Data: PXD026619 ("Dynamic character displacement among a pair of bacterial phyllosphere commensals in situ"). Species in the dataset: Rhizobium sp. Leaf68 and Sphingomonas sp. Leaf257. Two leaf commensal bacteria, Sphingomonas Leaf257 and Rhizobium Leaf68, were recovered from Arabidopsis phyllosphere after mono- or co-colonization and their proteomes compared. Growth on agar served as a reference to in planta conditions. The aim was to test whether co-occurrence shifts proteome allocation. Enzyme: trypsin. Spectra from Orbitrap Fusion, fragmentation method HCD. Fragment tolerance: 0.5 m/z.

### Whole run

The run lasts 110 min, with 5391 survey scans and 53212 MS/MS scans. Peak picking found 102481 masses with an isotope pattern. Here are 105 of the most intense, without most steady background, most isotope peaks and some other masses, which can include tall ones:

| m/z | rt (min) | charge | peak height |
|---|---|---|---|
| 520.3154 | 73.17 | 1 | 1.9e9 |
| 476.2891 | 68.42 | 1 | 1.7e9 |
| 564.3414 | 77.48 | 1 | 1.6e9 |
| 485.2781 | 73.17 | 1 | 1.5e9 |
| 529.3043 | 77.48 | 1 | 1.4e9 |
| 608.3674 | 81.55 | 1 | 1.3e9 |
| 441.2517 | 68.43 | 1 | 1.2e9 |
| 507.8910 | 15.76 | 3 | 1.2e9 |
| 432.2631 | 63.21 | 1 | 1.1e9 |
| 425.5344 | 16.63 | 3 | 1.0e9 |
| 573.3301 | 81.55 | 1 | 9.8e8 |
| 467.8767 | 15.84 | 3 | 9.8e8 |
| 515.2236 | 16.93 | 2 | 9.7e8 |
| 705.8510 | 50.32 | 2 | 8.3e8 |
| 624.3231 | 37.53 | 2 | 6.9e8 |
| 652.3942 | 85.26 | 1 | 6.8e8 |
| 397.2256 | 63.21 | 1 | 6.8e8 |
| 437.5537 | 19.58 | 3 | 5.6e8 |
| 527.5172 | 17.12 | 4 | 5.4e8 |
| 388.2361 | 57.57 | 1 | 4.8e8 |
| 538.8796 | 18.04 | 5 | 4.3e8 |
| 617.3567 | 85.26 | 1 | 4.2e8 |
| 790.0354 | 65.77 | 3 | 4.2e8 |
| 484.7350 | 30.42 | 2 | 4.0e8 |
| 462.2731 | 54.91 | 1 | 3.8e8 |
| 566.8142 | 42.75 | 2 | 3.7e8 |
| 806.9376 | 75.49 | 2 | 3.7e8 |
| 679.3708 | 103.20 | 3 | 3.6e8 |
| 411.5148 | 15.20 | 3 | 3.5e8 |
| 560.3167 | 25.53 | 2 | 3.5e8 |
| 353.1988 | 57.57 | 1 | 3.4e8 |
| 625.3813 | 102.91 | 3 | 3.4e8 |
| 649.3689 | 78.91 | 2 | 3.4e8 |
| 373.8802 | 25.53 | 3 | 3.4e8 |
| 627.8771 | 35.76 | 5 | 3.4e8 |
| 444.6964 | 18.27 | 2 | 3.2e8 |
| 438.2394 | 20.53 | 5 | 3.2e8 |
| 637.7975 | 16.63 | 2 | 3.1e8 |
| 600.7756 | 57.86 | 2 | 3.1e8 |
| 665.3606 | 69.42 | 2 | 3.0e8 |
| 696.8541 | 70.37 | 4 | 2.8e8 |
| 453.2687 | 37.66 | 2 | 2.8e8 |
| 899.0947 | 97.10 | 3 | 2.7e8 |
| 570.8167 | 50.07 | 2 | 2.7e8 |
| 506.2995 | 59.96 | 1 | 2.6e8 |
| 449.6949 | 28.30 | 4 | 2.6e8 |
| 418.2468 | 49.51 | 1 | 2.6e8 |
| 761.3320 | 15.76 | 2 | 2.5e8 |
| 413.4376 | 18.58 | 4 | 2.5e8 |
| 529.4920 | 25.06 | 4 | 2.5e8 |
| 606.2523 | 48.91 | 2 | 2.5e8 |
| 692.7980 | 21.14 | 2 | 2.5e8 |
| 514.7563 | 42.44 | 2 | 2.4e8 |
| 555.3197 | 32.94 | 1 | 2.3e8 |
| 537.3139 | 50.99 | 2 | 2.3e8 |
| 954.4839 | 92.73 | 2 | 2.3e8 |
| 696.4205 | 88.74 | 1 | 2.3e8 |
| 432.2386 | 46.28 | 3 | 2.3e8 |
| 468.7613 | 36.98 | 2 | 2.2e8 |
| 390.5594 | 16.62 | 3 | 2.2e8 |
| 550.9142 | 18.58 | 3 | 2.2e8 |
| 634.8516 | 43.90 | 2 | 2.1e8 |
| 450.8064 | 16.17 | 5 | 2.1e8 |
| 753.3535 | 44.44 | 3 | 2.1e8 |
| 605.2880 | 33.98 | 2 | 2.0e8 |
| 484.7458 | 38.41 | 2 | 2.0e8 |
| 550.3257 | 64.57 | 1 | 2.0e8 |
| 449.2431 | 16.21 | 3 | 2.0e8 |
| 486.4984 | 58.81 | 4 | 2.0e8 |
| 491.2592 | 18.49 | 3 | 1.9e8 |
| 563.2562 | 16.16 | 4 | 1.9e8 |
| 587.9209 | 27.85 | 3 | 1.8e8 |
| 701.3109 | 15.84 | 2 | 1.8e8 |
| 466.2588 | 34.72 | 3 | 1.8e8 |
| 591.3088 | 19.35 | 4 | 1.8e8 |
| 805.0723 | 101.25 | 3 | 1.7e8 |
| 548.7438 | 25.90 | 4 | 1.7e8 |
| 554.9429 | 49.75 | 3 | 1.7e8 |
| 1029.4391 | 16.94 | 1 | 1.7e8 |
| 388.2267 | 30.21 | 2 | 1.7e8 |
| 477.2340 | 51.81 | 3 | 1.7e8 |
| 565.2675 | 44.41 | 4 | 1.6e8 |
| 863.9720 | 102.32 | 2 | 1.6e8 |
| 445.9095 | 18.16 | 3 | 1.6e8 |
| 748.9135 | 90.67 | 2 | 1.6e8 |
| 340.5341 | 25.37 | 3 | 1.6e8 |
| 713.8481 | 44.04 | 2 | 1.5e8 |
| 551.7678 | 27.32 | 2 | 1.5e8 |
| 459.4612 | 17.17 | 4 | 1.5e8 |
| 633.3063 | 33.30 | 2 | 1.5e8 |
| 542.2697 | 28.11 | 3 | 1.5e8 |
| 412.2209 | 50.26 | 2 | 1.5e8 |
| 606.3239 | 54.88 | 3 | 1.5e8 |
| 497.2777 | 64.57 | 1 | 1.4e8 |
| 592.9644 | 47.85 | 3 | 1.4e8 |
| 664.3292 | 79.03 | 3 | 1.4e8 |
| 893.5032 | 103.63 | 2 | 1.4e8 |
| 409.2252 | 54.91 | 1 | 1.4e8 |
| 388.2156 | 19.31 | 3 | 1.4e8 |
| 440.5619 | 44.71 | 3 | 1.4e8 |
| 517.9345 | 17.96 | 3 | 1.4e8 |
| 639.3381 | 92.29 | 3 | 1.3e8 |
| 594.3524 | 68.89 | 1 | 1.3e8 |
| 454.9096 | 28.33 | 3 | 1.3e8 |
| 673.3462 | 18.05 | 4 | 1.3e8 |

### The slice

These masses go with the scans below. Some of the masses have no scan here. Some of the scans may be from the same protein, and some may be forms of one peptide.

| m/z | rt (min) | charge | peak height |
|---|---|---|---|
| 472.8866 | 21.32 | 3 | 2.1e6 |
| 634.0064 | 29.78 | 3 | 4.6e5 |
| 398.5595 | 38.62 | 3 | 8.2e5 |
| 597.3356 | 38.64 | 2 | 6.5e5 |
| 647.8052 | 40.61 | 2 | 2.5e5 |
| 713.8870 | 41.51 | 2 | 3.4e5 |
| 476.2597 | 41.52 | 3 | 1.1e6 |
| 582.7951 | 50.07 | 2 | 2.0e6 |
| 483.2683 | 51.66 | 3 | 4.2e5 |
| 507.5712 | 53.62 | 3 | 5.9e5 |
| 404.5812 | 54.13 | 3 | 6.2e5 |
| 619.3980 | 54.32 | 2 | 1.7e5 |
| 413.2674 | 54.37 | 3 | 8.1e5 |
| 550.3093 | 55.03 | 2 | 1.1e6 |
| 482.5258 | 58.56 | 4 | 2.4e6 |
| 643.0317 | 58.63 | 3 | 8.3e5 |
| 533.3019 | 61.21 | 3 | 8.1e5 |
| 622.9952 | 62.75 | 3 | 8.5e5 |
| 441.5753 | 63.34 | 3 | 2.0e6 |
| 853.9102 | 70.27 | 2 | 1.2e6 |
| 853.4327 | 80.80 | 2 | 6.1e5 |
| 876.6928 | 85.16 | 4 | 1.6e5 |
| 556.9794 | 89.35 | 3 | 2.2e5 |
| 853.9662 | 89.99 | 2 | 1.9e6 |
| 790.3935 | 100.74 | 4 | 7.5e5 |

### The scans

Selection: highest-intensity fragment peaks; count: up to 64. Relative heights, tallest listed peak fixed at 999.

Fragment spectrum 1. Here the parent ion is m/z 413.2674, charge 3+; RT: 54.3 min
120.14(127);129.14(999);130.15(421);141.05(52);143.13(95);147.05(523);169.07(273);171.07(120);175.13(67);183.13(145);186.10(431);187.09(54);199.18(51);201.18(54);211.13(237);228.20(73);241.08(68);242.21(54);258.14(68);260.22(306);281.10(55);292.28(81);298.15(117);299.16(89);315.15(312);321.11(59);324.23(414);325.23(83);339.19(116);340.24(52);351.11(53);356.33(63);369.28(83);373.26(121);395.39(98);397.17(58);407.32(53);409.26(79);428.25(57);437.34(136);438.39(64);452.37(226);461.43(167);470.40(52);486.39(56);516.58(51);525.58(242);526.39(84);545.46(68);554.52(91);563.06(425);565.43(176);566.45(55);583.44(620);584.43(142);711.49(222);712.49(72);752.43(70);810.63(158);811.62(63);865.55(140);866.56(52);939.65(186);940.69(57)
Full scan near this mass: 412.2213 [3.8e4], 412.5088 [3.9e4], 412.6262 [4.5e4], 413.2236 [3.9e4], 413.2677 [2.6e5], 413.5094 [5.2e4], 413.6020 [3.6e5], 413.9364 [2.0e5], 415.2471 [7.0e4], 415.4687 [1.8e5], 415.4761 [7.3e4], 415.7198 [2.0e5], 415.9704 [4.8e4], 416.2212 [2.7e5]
Sequences that fit:
1) LGQEVKPLLLK (prob. 99%)
From: Beta-galactosidase (N4G62_15815, A0ABU5LUV4, Sphingomonas sanguinis)
Interpreted peaks: 129.14 (y1-H2O); 143.13 (a2); 147.05 (y1); 171.07 (b2); 260.22 (y2); 281.10 (b3-H2O); 292.28 (y5 2+); 373.26 (y3); 428.25 (b4); 461.43 (y8-H2O 2+); 470.40 (y8 2+); 486.39 (y4); 525.58 (y9-H2O 2+); 563.06 (y10 2+); 583.44 (y5); 584.43 (y5 isotope); 711.49 (y6); 712.49 (y6 isotope); 752.43 (b7); 810.63 (y7); 811.62 (y7 isotope); 865.55 (b8); 866.56 (b8 isotope); 939.65 (y8); 940.69 (y8 isotope)

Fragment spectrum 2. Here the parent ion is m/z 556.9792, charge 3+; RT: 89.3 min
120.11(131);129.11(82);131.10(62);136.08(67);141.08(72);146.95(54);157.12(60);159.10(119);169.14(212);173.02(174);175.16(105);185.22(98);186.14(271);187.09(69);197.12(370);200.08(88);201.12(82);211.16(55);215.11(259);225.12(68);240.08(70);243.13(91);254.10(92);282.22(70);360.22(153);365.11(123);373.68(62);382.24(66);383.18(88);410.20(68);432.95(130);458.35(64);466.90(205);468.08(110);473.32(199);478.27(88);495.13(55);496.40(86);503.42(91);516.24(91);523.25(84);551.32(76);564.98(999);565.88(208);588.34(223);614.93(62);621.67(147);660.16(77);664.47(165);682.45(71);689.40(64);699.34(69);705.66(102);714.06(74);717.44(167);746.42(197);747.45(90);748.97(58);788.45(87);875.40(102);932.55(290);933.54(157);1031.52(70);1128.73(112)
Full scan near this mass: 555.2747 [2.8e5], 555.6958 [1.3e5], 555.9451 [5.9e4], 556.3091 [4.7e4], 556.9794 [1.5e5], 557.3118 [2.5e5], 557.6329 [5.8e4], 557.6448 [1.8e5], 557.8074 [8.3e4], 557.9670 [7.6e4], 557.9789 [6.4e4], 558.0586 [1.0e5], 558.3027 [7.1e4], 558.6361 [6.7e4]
Sequences that fit:
1) ELANIPVWGWTVRK (prob. 99%)
From: 1-acyl-sn-glycerol-3-phosphate acyltransferase (N4G62_10050, A0ABU5LR41, Sphingomonas sanguinis)
Interpreted peaks: 129.11 (y1-H2O); 146.95 (y1); 159.10 (imm. W); 215.11 (a2); 225.12 (b2-H2O); 243.13 (b2); 360.22 (b7-H2O 2+); 373.68 (y6 2+); 410.20 (b4-H2O); 466.90 (y7 2+); 503.42 (y4); 516.24 (y8 2+); 523.25 (b5-H2O); 551.32 (parent-H2O 3+); 564.98 (y9 2+); 621.67 (y10 2+); 689.40 (y5); 714.06 (y12 2+); 746.42 (y6); 747.45 (y6 isotope); 932.55 (y7); 933.54 (y7 isotope); 1031.52 (y8); 1128.73 (y9)

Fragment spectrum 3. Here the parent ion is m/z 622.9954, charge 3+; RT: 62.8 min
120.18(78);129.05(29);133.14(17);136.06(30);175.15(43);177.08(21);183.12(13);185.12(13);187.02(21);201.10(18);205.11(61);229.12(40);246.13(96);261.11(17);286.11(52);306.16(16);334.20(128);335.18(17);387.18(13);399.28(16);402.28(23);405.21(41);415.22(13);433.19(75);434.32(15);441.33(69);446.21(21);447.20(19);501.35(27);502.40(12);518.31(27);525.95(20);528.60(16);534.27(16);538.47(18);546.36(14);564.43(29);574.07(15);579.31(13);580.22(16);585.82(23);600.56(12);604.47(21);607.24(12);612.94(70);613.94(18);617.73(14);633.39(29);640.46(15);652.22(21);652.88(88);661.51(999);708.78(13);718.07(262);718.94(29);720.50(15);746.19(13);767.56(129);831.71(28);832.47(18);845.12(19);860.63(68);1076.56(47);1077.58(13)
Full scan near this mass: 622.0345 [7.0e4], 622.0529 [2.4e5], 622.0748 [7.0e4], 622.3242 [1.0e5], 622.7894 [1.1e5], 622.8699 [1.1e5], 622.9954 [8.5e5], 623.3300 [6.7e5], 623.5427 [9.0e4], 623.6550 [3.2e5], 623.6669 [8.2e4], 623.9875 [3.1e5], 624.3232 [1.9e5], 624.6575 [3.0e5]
Sequences that fit:
1) FGEVIPPGLPREEAEAR (prob. 99%)
From: 1-acyl-sn-glycerol-3-phosphate acyltransferase (N4G62_10050, A0ABU5LR41, Sphingomonas sanguinis)
Interpreted peaks: 175.15 (y1); 177.08 (a2); 187.02 (b2-H2O); 205.11 (b2); 229.12 (y2-NH3); 246.13 (y2); 334.20 (b3); 405.21 (a4); 433.19 (b4); 434.32 (b4 isotope); 446.21 (y4); 518.31 (a5); 564.43 (y10 2+); 612.94 (y11 2+); 661.51 (y12 2+); 718.07 (y13 2+); 767.56 (y14 2+)

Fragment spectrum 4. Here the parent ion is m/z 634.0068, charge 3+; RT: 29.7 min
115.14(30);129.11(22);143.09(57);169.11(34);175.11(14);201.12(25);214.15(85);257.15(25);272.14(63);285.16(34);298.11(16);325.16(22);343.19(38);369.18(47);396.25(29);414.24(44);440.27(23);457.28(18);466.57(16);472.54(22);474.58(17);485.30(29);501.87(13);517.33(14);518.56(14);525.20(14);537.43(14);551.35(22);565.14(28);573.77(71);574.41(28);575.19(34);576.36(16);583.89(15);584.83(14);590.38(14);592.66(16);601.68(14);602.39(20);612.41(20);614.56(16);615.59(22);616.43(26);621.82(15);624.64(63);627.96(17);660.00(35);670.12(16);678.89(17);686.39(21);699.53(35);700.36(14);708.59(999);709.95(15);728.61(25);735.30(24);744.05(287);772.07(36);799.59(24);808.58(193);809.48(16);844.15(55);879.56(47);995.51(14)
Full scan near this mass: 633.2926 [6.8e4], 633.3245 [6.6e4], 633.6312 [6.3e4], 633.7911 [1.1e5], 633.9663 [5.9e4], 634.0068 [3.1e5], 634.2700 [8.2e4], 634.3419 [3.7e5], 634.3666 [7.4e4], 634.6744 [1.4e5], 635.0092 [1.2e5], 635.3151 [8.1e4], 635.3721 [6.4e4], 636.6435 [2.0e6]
Sequences that fit:
1) AAAAEAPATPTGPTRPAPPR (prob. 99%)
From: Penicillin-binding protein 1A (N4G62_08765, A0ABU5LQV6, Sphingomonas sanguinis)
Interpreted peaks: 115.14 (a2); 143.09 (b2); 214.15 (b3); 257.15 (a4); 272.14 (y2); 285.16 (b4); 369.18 (y3); 396.25 (b5-H2O); 414.24 (b5); 440.27 (y4); 485.30 (b6); 573.77 (y11 2+); 660.00 (y13 2+); 708.59 (y14 2+); 744.05 (y15 2+); 808.58 (y16 2+); 844.15 (y17 2+); 879.56 (y18 2+)

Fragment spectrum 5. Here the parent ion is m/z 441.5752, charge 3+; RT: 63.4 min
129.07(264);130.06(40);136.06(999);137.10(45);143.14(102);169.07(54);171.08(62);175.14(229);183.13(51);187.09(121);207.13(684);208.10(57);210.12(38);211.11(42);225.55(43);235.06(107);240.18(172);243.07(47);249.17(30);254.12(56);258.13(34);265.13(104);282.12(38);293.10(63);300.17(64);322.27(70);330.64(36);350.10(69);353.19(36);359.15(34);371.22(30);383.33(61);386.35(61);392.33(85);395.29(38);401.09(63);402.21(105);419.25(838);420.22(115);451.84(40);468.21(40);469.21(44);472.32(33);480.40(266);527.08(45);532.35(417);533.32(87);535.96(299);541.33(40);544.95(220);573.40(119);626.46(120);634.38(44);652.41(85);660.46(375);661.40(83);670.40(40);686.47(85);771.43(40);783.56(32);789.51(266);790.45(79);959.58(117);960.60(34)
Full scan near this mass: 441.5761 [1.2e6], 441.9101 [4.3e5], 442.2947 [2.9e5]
Sequences that fit:
1) AYEGLEKLPFR (prob. 99%)
From: Penicillin-binding protein 1A (N4G62_08765, A0ABU5LQV6, Sphingomonas sanguinis)
Interpreted peaks: 136.06 (imm. Y); 175.14 (y1); 207.13 (a2); 210.12 (y3 2+); 235.06 (b2); 330.64 (y5 2+); 395.29 (y6 2+); 402.21 (y3-NH3); 419.25 (y3); 420.22 (y3 isotope); 451.84 (y7 2+); 480.40 (y8 2+); 532.35 (y4); 533.32 (y4 isotope); 535.96 (y9-H2O 2+); 544.95 (y9 2+); 626.46 (y10 2+); 660.46 (y5); 661.40 (y5 isotope); 771.43 (y6-H2O); 789.51 (y6); 790.45 (y6 isotope); 959.58 (y8); 960.60 (y8 isotope)

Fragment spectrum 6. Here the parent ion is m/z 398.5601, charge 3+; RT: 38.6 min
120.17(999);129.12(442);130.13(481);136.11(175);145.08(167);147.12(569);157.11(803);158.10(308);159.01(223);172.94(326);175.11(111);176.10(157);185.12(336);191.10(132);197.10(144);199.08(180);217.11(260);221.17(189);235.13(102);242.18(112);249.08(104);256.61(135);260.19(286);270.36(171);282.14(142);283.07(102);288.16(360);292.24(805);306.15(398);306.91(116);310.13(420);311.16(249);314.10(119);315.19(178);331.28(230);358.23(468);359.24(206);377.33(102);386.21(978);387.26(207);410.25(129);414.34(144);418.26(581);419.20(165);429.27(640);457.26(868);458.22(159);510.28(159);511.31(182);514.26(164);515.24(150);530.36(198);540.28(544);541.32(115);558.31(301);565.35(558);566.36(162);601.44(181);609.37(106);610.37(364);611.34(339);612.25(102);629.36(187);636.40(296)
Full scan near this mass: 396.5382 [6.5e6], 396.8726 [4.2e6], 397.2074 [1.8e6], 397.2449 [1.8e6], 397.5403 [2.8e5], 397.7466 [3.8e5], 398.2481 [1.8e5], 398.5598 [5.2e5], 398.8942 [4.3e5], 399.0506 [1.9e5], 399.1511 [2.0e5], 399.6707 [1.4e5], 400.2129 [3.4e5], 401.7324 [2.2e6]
Sequences that fit:
1) RGTAATAFSALK (prob. 99%)
From: a variant or close relative of Penicillin-binding protein 1A (N4G62_08765, A0ABU5LQV6, Sphingomonas sanguinis)
Interpreted peaks: 120.17 (imm. F); 129.12 (a1 or y1-H2O); 147.12 (y1); 197.10 (b2-NH3); 242.18 (y2-H2O); 260.19 (y2); 315.19 (b3 or b7 2+); 331.28 (y3); 386.21 (b4); 387.26 (b4 isotope); 418.26 (y4); 419.20 (y4 isotope); 457.26 (b5); 458.22 (b5 isotope); 558.31 (b6); 565.35 (y5); 566.36 (y5 isotope); 629.36 (b7); 636.40 (y6)

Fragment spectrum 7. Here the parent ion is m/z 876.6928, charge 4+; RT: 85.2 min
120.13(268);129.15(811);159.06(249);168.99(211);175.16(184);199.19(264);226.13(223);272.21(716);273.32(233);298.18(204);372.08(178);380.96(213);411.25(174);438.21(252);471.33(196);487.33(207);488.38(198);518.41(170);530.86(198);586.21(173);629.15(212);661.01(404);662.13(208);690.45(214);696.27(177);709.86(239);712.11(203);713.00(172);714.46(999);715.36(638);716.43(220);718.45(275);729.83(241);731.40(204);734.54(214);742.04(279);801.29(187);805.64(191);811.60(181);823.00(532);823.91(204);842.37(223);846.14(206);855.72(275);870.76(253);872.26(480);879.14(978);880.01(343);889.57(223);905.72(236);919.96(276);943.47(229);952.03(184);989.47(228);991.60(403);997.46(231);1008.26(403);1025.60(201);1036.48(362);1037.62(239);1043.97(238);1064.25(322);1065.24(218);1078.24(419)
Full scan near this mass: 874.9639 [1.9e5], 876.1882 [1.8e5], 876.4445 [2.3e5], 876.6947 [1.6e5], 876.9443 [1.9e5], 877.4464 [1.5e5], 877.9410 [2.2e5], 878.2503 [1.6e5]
Sequences that fit:
1) ASGRPVYGTFPTGDDPKPAVIWEAFKPESEPR via the M+2 peak (prob. 99%)
From: Penicillin-binding protein 1A (N4G62_08765, A0ABU5LQV6, Sphingomonas sanguinis)
Interpreted peaks: 120.13 (imm. F); 175.16 (y1); 272.21 (y2); 372.08 (b4); 471.33 (y4-NH3); 530.86 (y9 2+); 661.01 (y17 3+); 696.27 (y6-H2O); 714.46 (y6); 731.40 (b7); 823.00 (y22 3+); 842.37 (y7); 889.57 (b9); 905.72 (y24 3+); 989.47 (y8); 1036.48 (b10); 1037.62 (b10 isotope); 1064.25 (b21 2+)

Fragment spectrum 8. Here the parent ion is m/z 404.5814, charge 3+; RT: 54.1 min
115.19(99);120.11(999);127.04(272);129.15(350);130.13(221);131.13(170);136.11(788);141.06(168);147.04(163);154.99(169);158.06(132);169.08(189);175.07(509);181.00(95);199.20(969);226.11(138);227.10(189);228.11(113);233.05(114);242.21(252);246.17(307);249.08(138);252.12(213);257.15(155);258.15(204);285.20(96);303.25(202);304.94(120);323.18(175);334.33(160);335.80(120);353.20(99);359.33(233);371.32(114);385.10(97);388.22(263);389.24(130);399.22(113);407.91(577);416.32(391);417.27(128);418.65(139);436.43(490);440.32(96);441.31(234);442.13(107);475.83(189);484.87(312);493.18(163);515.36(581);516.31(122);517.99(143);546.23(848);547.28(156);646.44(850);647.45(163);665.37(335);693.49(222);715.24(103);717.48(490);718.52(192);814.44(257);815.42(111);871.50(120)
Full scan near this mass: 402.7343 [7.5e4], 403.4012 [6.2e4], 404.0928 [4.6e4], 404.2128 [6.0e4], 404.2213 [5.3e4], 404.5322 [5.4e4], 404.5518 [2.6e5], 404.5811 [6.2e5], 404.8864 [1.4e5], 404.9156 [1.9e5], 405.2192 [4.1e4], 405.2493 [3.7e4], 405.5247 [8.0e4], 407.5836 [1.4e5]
Sequences that fit:
1) LLNGPAMVLKR (prob. 99%)
From: 1-acyl-sn-glycerol-3-phosphate acyltransferase (N4G62_10050, A0ABU5LR41, Sphingomonas sanguinis)
Interpreted peaks: 158.06 (y1-NH3); 175.07 (y1); 199.20 (a2); 227.10 (b2); 258.15 (y4 2+); 285.20 (y2-H2O); 303.25 (y2); 323.18 (b3-H2O); 359.33 (y6 2+); 407.91 (y7 2+); 416.32 (y3); 417.27 (y3 isotope); 436.43 (y8 2+); 515.36 (y4); 516.31 (y4 isotope); 646.44 (y5); 647.45 (y5 isotope); 717.48 (y6); 718.52 (y6 isotope); 814.44 (y7); 815.42 (y7 isotope); 871.50 (y8)

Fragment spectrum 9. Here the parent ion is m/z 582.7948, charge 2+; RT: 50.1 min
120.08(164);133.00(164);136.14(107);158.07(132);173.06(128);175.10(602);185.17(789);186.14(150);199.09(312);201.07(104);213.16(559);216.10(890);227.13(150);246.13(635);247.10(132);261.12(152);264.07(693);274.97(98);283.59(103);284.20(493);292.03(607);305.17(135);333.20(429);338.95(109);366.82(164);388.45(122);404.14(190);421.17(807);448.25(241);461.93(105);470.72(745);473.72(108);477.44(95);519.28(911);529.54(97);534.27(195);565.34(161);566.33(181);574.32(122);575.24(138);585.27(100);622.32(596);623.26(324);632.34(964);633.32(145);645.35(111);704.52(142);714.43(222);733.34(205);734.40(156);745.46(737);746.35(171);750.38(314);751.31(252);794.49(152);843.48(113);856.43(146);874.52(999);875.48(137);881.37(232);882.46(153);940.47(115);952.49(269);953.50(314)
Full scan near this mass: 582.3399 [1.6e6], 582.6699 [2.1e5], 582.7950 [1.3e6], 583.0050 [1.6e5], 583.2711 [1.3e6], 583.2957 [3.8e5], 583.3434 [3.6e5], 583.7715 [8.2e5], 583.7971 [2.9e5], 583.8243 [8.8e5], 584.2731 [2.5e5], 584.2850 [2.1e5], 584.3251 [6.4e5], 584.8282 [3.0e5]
Sequences that fit:
1) VLAMQGGFDAR (prob. 95%)
From: Penicillin-binding protein 1A (N4G62_08765, A0ABU5LQV6, Sphingomonas sanguinis)
Interpreted peaks: 120.08 (imm. F); 158.07 (y1-NH3); 175.10 (y1); 185.17 (a2); 213.16 (b2); 246.13 (y2); 284.20 (b3); 565.34 (y5); 622.32 (y6); 623.26 (y6 isotope); 733.34 (y7-NH3); 750.38 (y7); 881.37 (y8); 882.46 (y8 isotope); 952.49 (y9)

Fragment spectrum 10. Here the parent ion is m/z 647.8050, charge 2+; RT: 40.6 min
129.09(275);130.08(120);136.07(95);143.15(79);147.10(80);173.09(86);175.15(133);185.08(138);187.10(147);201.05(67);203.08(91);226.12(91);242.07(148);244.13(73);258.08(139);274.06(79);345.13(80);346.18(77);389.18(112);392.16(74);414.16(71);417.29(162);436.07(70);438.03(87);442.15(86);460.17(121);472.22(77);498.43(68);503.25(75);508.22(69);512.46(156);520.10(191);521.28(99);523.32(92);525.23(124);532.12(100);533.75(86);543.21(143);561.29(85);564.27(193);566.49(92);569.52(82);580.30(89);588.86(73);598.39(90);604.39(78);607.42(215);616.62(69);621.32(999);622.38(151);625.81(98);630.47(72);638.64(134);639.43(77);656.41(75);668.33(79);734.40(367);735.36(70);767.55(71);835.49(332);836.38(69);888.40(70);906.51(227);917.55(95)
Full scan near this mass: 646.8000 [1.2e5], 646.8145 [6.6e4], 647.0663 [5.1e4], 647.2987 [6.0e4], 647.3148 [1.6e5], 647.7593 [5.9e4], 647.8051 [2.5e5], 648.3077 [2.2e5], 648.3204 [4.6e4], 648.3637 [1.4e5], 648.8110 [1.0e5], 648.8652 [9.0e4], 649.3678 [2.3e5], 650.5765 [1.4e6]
Sequences that fit:
1) DSGEATIGFANGR (prob. 99%)
From: Penicillin-binding protein 1A (N4G62_08765, A0ABU5LQV6, Sphingomonas sanguinis)
Interpreted peaks: 175.15 (y1); 185.08 (b2-H2O); 203.08 (b2); 242.07 (b3-H2O); 346.18 (y3); 389.18 (b4); 417.29 (y4); 442.15 (b5-H2O); 460.17 (b5); 543.21 (b6-H2O); 561.29 (b6); 564.27 (y5); 604.39 (y6-NH3); 621.32 (y6); 622.38 (y6 isotope); 656.41 (b7-H2O); 734.40 (y7); 735.36 (y7 isotope); 835.49 (y8); 836.38 (y8 isotope); 888.40 (y9-H2O); 906.51 (y9)

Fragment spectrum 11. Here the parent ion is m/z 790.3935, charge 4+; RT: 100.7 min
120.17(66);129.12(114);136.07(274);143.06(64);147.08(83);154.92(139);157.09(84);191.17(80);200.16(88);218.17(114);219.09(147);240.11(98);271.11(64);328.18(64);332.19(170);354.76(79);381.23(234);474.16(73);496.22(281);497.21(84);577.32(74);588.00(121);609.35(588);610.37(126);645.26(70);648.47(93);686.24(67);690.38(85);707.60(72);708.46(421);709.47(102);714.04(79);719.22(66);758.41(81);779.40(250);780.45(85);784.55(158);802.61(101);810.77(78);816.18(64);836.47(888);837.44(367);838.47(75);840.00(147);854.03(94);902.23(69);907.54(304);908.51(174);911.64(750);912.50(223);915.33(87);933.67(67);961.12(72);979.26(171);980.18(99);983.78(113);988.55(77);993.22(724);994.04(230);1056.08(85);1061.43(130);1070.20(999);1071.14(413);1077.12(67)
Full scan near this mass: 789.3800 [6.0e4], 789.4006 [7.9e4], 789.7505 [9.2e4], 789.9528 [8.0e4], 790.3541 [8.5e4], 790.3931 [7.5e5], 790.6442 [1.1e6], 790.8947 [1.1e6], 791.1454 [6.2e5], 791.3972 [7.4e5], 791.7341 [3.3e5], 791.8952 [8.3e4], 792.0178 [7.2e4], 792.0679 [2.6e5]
Sequences that fit:
1) AFLAAEDKSFFEHGGVDYPGLAGAVLDYAK (prob. 99%)
From: Penicillin-binding protein 1A (N4G62_08765, A0ABU5LQV6, Sphingomonas sanguinis)
Interpreted peaks: 120.17 (imm. F); 129.12 (y1-H2O); 136.07 (imm. Y); 147.08 (y1); 200.16 (y2-H2O); 218.17 (y2); 219.09 (b2); 332.19 (b3); 354.76 (y6 2+); 381.23 (y3); 474.16 (b5); 496.22 (y4); 497.21 (y4 isotope); 588.00 (y12 2+); 609.35 (y5); 610.37 (y5 isotope); 690.38 (y6-H2O or a7); 708.46 (y6); 709.47 (y6 isotope); 779.40 (y7); 780.45 (y7 isotope); 836.47 (y8); 837.44 (y8 isotope); 854.03 (b16 2+); 907.54 (y9); 908.51 (y9 isotope); 911.64 (b17 2+); 933.67 (b9); 993.22 (b18 2+); 1070.20 (b20 2+)

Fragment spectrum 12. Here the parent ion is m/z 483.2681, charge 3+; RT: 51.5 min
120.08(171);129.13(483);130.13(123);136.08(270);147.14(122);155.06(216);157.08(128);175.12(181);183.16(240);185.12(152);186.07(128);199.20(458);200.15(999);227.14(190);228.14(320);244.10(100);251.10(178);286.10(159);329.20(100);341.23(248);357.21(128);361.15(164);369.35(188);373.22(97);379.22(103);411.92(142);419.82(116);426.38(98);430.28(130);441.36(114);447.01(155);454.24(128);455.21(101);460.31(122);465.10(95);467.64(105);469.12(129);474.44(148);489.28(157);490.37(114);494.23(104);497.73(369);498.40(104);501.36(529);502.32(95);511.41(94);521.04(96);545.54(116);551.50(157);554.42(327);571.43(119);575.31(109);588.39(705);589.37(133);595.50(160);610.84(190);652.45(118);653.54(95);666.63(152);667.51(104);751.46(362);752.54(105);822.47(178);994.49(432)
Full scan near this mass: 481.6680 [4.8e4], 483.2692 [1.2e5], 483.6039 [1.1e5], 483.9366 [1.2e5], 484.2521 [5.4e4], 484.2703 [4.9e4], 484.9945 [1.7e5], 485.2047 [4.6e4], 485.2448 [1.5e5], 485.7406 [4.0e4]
Sequences that fit:
1) NLLIGDAYSPTRK (prob. 99%)
From: Penicillin-binding protein 1A (N4G62_08765, A0ABU5LQV6, Sphingomonas sanguinis)
Interpreted peaks: 129.13 (y1-H2O); 136.08 (imm. Y); 147.14 (y1); 200.15 (a2); 228.14 (b2); 341.23 (b3); 411.92 (y7 2+); 454.24 (b4); 474.44 (b9 2+); 497.73 (y9 2+); 501.36 (y4); 502.32 (y4 isotope); 511.41 (b5); 554.42 (y10 2+); 588.39 (y5); 589.37 (y5 isotope); 610.84 (y11 2+); 751.46 (y6); 752.54 (y6 isotope); 822.47 (y7); 994.49 (y9)

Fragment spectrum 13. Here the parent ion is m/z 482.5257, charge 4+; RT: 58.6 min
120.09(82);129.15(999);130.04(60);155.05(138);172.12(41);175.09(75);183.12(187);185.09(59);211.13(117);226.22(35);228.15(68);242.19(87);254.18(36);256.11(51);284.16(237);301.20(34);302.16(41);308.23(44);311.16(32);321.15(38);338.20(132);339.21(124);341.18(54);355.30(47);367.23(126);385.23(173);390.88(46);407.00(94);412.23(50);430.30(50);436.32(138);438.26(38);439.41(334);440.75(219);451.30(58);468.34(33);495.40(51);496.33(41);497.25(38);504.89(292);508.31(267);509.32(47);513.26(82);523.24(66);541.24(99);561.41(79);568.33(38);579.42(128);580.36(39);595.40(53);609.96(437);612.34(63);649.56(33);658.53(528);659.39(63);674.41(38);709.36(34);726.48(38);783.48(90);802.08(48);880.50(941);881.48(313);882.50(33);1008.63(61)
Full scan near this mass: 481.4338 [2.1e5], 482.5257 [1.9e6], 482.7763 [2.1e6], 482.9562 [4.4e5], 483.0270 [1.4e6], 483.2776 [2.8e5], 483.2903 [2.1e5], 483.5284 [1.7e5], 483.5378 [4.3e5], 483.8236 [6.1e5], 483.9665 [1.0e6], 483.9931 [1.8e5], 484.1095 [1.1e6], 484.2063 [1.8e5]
Sequences that fit:
1) VKPGETPPLKPGFAGLYR (prob. 99%)
From: 1-acyl-sn-glycerol-3-phosphate acyltransferase (N4G62_10050, A0ABU5LR41, Sphingomonas sanguinis)
Interpreted peaks: 120.09 (imm. F); 175.09 (y1); 211.13 (b2-NH3); 226.22 (y3 2+); 228.15 (b2); 308.23 (b3-NH3); 321.15 (y2-NH3); 338.20 (y2); 407.00 (y11 3+); 439.41 (y12 3+); 440.75 (y8 2+); 451.30 (y3); 504.89 (y9 2+); 508.31 (y4); 509.32 (y4 isotope); 579.42 (y5); 580.36 (y5 isotope); 595.40 (b6-NH3); 609.96 (y11 2+); 612.34 (b6); 658.53 (y12 2+); 726.48 (y6); 783.48 (y7); 802.08 (y15 2+); 880.50 (y8); 881.48 (y8 isotope); 1008.63 (y9)

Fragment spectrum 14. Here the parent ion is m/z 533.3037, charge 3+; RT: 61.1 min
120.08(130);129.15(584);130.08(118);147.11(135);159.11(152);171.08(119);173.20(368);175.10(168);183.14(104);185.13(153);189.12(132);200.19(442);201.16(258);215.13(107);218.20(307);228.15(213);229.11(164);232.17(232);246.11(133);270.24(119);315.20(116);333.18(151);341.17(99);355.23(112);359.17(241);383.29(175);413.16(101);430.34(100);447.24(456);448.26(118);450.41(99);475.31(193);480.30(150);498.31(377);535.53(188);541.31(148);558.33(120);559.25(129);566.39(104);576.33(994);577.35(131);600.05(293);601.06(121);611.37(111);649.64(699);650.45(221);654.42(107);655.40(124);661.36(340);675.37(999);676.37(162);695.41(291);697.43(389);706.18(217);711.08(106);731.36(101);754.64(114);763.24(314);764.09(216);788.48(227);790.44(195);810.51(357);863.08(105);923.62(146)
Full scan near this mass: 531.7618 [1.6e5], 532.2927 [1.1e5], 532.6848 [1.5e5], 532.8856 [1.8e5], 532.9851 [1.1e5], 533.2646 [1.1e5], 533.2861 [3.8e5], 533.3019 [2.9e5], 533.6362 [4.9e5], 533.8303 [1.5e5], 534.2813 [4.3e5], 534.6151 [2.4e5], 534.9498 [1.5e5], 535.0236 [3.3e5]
Sequences that fit:
1) AKPATLDILVENTGR (prob. 99%)
From: Beta-galactosidase (N4G62_15815, A0ABU5LUV4, Sphingomonas sanguinis)
Interpreted peaks: 175.10 (y1); 183.14 (b2-NH3); 200.19 (b2); 215.13 (y2-NH3); 232.17 (y2); 315.20 (y3-H2O); 333.18 (y3); 447.24 (y4); 448.26 (y4 isotope); 558.33 (y5-H2O); 559.25 (y5-NH3); 576.33 (y5); 577.35 (y5 isotope); 675.37 (y6); 676.37 (y6 isotope); 697.43 (b7); 788.48 (y7); 810.51 (b8); 923.62 (b9)

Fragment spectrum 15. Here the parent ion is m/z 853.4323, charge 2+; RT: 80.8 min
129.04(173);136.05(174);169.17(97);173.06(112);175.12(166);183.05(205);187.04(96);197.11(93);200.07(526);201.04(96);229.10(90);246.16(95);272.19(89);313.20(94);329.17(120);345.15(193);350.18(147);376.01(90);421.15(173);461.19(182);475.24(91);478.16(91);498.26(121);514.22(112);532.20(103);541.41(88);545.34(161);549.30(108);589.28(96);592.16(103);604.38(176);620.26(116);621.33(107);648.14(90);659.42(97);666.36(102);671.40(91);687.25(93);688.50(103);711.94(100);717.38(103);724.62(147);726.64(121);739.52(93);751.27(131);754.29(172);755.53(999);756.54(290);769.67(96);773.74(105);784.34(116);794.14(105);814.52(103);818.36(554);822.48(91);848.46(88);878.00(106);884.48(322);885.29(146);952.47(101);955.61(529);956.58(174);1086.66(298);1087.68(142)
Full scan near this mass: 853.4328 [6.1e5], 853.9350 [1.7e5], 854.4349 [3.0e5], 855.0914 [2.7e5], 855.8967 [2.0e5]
Sequences that fit:
1) AQYDAAMAEPLGTVLR (prob. 99%)
From: a variant or close relative of Penicillin-binding protein 1A (N4G62_08765, A0ABU5LQV6, Sphingomonas sanguinis)
Interpreted peaks: 136.05 (imm. Y); 175.12 (y1); 183.05 (b2-NH3); 200.07 (b2); 345.15 (b3-H2O); 461.19 (b4-NH3); 478.16 (b4); 532.20 (b5-NH3); 545.34 (y5); 549.30 (b5); 620.26 (b6); 751.27 (b7); 755.53 (y7); 756.54 (y7 isotope); 818.36 (y15 2+); 822.48 (b8); 884.48 (y8); 885.29 (y8 isotope); 955.61 (y9); 956.58 (y9 isotope); 1086.66 (y10); 1087.68 (y10 isotope)

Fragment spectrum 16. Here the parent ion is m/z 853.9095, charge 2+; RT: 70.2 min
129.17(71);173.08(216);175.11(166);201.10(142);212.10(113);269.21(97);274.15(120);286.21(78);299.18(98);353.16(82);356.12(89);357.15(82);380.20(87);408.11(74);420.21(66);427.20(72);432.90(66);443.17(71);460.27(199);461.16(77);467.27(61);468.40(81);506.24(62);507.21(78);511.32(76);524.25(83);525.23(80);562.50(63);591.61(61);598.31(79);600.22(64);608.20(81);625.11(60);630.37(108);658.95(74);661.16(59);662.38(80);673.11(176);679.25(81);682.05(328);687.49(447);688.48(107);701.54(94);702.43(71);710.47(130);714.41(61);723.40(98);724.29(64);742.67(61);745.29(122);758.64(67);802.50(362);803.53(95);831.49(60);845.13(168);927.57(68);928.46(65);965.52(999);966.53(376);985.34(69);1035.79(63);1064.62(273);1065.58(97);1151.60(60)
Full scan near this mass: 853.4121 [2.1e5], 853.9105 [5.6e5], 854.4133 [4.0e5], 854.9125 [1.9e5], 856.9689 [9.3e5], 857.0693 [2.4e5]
Sequences that fit:
1) AESGPNSVYDGGLWVR (prob. 99%)
From: Penicillin-binding protein 1A (N4G62_08765, A0ABU5LQV6, Sphingomonas sanguinis)
Interpreted peaks: 173.08 (a2); 175.11 (y1); 201.10 (b2); 274.15 (y2); 443.17 (y3-NH3); 460.27 (y3); 461.16 (y3 isotope); 630.37 (y5); 682.05 (y12 2+); 687.49 (y6); 688.48 (y6 isotope); 701.54 (y13-H2O 2+); 710.47 (y13 2+); 714.41 (a8); 802.50 (y7); 803.53 (y7 isotope); 845.13 (parent-H2O 2+); 965.52 (y8); 966.53 (y8 isotope); 1064.62 (y9); 1065.58 (y9 isotope); 1151.60 (y10)

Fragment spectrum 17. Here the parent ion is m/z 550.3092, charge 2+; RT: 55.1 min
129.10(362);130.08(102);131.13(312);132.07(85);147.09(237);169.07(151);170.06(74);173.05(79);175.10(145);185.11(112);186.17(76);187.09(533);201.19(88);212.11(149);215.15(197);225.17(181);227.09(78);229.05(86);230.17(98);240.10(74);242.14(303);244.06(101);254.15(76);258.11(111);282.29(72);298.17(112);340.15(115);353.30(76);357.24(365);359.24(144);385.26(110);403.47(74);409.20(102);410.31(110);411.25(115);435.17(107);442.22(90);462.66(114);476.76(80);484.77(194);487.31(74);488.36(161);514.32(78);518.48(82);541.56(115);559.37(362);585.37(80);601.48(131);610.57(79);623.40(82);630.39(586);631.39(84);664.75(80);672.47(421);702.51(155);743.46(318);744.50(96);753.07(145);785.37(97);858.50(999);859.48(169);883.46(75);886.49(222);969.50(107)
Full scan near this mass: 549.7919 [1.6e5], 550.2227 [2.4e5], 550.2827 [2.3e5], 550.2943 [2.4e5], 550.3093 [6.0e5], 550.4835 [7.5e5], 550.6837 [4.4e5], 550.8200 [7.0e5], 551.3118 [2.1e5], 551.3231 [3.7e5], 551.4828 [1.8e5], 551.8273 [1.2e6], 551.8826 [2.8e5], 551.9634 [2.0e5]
Sequences that fit:
1) LQDLAAEALR (prob. 99%)
From: Penicillin-binding protein 1A (N4G62_08765, A0ABU5LQV6, Sphingomonas sanguinis)
Interpreted peaks: 175.10 (y1); 225.17 (b2-NH3); 242.14 (b2); 340.15 (b3-NH3); 357.24 (b3); 359.24 (y3); 442.22 (a4); 488.36 (y4); 541.56 (parent-H2O 2+); 559.37 (y5); 630.39 (y6); 631.39 (y6 isotope); 743.46 (y7); 744.50 (y7 isotope); 858.50 (y8); 859.48 (y8 isotope); 969.50 (y9-NH3)

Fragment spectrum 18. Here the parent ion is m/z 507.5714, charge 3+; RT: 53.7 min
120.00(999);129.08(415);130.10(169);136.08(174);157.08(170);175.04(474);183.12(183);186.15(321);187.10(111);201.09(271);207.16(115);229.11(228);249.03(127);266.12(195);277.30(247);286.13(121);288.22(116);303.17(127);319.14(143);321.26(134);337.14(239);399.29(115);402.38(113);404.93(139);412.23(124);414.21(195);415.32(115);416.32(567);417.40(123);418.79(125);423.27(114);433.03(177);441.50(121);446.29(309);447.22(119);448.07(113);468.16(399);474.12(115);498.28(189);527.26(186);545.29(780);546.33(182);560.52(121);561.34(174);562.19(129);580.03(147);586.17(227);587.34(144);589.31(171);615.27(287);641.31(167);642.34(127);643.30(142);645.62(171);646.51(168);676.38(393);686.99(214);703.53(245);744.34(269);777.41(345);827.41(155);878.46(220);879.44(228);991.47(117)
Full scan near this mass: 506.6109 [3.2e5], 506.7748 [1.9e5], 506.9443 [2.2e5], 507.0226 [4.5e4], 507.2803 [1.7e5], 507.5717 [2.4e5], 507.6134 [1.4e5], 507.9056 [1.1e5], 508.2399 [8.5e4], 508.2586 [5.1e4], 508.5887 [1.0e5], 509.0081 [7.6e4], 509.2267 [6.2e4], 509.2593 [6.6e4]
Sequences that fit:
1) HQAMFETMELQR (prob. 99%)
From: 1-acyl-sn-glycerol-3-phosphate acyltransferase (N4G62_10050, A0ABU5LR41, Sphingomonas sanguinis)
Interpreted peaks: 120.00 (imm. F); 157.08 (y1-H2O); 175.04 (y1); 266.12 (b2); 286.13 (y2-NH3); 303.17 (y2); 319.14 (b3-H2O); 337.14 (b3); 414.21 (b7-H2O 2+); 416.32 (y3); 417.40 (y3 isotope); 423.27 (b7 2+); 468.16 (b4); 527.26 (y8 2+ or y4-H2O); 545.29 (y4); 546.33 (y4 isotope); 615.27 (b5); 676.38 (y5); 744.34 (b6); 777.41 (y6)

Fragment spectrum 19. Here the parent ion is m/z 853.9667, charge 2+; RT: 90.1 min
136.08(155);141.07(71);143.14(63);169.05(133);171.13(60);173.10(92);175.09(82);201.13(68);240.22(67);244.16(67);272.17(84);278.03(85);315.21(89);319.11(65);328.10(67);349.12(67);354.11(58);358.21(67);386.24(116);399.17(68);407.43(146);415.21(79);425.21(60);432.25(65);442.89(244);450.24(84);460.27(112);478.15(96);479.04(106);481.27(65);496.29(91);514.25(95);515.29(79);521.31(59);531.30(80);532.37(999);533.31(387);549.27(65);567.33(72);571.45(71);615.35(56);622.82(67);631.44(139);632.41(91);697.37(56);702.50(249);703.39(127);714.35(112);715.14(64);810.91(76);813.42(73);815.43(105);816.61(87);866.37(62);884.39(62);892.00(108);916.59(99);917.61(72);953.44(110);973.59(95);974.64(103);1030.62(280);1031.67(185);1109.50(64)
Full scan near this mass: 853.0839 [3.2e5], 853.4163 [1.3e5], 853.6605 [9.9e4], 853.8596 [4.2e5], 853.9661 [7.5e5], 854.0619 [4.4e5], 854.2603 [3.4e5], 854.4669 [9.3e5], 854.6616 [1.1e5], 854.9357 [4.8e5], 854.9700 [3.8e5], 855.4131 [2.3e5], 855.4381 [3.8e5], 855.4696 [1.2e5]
Sequences that fit:
1) SLGGYAQGGTIAVPIFR (prob. 99%)
From: Penicillin-binding protein 1A (N4G62_08765, A0ABU5LQV6, Sphingomonas sanguinis)
Interpreted peaks: 136.08 (imm. Y); 173.10 (a2); 175.09 (y1); 201.13 (b2); 240.22 (b3-H2O); 315.21 (b4); 450.24 (a5); 460.27 (b5-H2O); 478.15 (b5); 514.25 (y4-H2O); 521.31 (a6); 531.30 (b6-H2O); 532.37 (y4); 533.31 (y4 isotope); 549.27 (b6); 615.35 (y12 2+); 631.44 (y5); 702.50 (y6); 703.39 (y6 isotope); 815.43 (y7); 916.59 (y8); 917.61 (y8 isotope); 973.59 (y9); 1030.62 (y10); 1031.67 (y10 isotope)

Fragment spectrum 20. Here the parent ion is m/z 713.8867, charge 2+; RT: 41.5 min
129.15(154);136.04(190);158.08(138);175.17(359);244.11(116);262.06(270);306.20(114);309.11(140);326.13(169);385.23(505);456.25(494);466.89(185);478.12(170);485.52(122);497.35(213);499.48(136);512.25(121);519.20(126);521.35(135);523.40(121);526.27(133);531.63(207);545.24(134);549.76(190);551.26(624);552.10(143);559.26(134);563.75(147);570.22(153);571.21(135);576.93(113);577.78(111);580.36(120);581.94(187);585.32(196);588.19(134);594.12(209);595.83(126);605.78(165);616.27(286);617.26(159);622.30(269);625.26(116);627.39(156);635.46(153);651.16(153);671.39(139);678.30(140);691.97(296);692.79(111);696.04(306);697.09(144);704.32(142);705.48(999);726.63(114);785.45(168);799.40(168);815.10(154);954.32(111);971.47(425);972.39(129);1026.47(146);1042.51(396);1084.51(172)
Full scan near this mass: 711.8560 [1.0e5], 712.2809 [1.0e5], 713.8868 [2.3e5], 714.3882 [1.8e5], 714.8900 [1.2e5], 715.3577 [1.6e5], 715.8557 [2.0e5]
Sequences that fit:
1) RLDQETVELPAR (prob. 90%)
From: Beta-galactosidase (N4G62_15815, A0ABU5LUV4, Sphingomonas sanguinis)
Interpreted peaks: 129.15 (a1); 158.08 (y1-NH3); 175.17 (y1); 326.13 (y3-NH3); 385.23 (b3); 456.25 (y4); 585.32 (y5); 625.26 (b5-NH3); 785.45 (y7); 971.47 (b8); 972.39 (b8 isotope); 1042.51 (y9); 1084.51 (b9)

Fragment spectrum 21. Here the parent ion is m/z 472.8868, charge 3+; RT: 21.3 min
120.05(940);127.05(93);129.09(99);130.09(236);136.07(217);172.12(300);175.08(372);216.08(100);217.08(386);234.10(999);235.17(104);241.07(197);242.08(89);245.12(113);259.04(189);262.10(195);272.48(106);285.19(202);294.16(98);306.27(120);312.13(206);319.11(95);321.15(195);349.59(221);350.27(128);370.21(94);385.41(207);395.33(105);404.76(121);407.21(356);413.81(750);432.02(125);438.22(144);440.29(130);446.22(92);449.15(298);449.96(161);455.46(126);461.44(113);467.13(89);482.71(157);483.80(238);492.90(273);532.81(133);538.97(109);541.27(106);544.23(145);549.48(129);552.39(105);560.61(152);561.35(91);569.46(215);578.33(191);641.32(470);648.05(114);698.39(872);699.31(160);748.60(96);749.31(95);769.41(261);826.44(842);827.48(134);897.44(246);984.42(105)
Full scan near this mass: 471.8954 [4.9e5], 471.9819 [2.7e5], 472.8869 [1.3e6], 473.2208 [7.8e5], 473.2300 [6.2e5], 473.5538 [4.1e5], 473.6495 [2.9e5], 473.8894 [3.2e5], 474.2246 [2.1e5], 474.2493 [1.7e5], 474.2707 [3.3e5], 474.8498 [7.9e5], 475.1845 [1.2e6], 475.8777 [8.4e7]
Sequences that fit:
1) NFGNSAGAGPHTMR (prob. 99%)
From: Penicillin-binding protein 1A (N4G62_08765, A0ABU5LQV6, Sphingomonas sanguinis)
Interpreted peaks: 120.05 (imm. F); 175.08 (y1); 234.10 (a2); 245.12 (b2-NH3); 262.10 (b2); 306.27 (y2); 319.11 (b3); 321.15 (y5 2+); 385.41 (y7 2+); 407.21 (y3); 413.81 (y8 2+); 449.15 (y9 2+); 467.13 (parent-H2O 3+); 492.90 (y10 2+); 544.23 (y4); 578.33 (y12 2+); 641.32 (y5); 698.39 (y6); 699.31 (y6 isotope); 769.41 (y7); 826.44 (y8); 827.48 (y8 isotope); 897.44 (y9); 984.42 (y10)

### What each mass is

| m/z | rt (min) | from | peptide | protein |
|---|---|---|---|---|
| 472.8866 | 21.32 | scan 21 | NFGNSAGAGPHTMR | Penicillin-binding protein 1A (A0ABU5LQV6) |
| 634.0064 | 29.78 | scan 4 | AAAAEAPATPTGPTRPAPPR | Penicillin-binding protein 1A (A0ABU5LQV6) |
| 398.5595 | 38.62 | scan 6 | RGTAATAFSALK | a variant or close relative of Penicillin-binding protein 1A (A0ABU5LQV6) |
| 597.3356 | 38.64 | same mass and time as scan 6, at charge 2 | RGTAATAFSALK | a variant or close relative of Penicillin-binding protein 1A (A0ABU5LQV6) |
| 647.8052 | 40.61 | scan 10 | DSGEATIGFANGR | Penicillin-binding protein 1A (A0ABU5LQV6) |
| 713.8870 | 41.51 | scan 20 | RLDQETVELPAR | Beta-galactosidase (A0ABU5LUV4) |
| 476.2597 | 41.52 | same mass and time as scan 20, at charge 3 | RLDQETVELPAR | Beta-galactosidase (A0ABU5LUV4) |
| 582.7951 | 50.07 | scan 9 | VLAMQGGFDAR | Penicillin-binding protein 1A (A0ABU5LQV6) |
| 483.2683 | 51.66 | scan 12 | NLLIGDAYSPTRK | Penicillin-binding protein 1A (A0ABU5LQV6) |
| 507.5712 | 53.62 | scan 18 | HQAMFETMELQR | 1-acyl-sn-glycerol-3-phosphate acyltransferase (A0ABU5LR41) |
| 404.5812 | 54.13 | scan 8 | LLNGPAMVLKR | 1-acyl-sn-glycerol-3-phosphate acyltransferase (A0ABU5LR41) |
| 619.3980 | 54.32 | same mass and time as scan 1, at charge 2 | LGQEVKPLLLK | Beta-galactosidase (A0ABU5LUV4) |
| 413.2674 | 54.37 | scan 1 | LGQEVKPLLLK | Beta-galactosidase (A0ABU5LUV4) |
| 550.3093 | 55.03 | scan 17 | LQDLAAEALR | Penicillin-binding protein 1A (A0ABU5LQV6) |
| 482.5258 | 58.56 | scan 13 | VKPGETPPLKPGFAGLYR | 1-acyl-sn-glycerol-3-phosphate acyltransferase (A0ABU5LR41) |
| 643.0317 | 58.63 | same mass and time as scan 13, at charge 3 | VKPGETPPLKPGFAGLYR | 1-acyl-sn-glycerol-3-phosphate acyltransferase (A0ABU5LR41) |
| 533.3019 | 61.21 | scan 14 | AKPATLDILVENTGR | Beta-galactosidase (A0ABU5LUV4) |
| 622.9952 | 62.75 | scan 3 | FGEVIPPGLPREEAEAR | 1-acyl-sn-glycerol-3-phosphate acyltransferase (A0ABU5LR41) |
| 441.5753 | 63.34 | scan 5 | AYEGLEKLPFR | Penicillin-binding protein 1A (A0ABU5LQV6) |
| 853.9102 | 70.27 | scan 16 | AESGPNSVYDGGLWVR | Penicillin-binding protein 1A (A0ABU5LQV6) |
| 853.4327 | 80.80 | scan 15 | AQYDAAMAEPLGTVLR | a variant or close relative of Penicillin-binding protein 1A (A0ABU5LQV6) |
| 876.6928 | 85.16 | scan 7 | ASGRPVYGTFPTGDDPKPAVIWEAFKPESEPR via the M+2 peak | Penicillin-binding protein 1A (A0ABU5LQV6) |
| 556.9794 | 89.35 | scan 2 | ELANIPVWGWTVRK | 1-acyl-sn-glycerol-3-phosphate acyltransferase (A0ABU5LR41) |
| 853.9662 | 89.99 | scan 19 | SLGGYAQGGTIAVPIFR | Penicillin-binding protein 1A (A0ABU5LQV6) |
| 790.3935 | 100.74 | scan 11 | AFLAAEDKSFFEHGGVDYPGLAGAVLDYAK | Penicillin-binding protein 1A (A0ABU5LQV6) |

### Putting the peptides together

- Scans 1, 14 and 20: 3 peptides of Beta-galactosidase (N4G62_15815, A0ABU5LUV4, Sphingomonas sanguinis). These scans cover residues 167-177 and 451-477 of its 619 residues.
- Scans 2, 3, 8, 13 and 18: 5 peptides of 1-acyl-sn-glycerol-3-phosphate acyltransferase (N4G62_10050, A0ABU5LR41, Sphingomonas sanguinis). These scans cover residues 75-111, 152-169 and 201-217 of its 236 residues.
- Scans 4, 5, 6, 7, 9, 10, 11, 12, 15, 16, 17, 19 and 21: 13 peptides of Penicillin-binding protein 1A (N4G62_08765, A0ABU5LQV6, Sphingomonas sanguinis) or of its close relatives.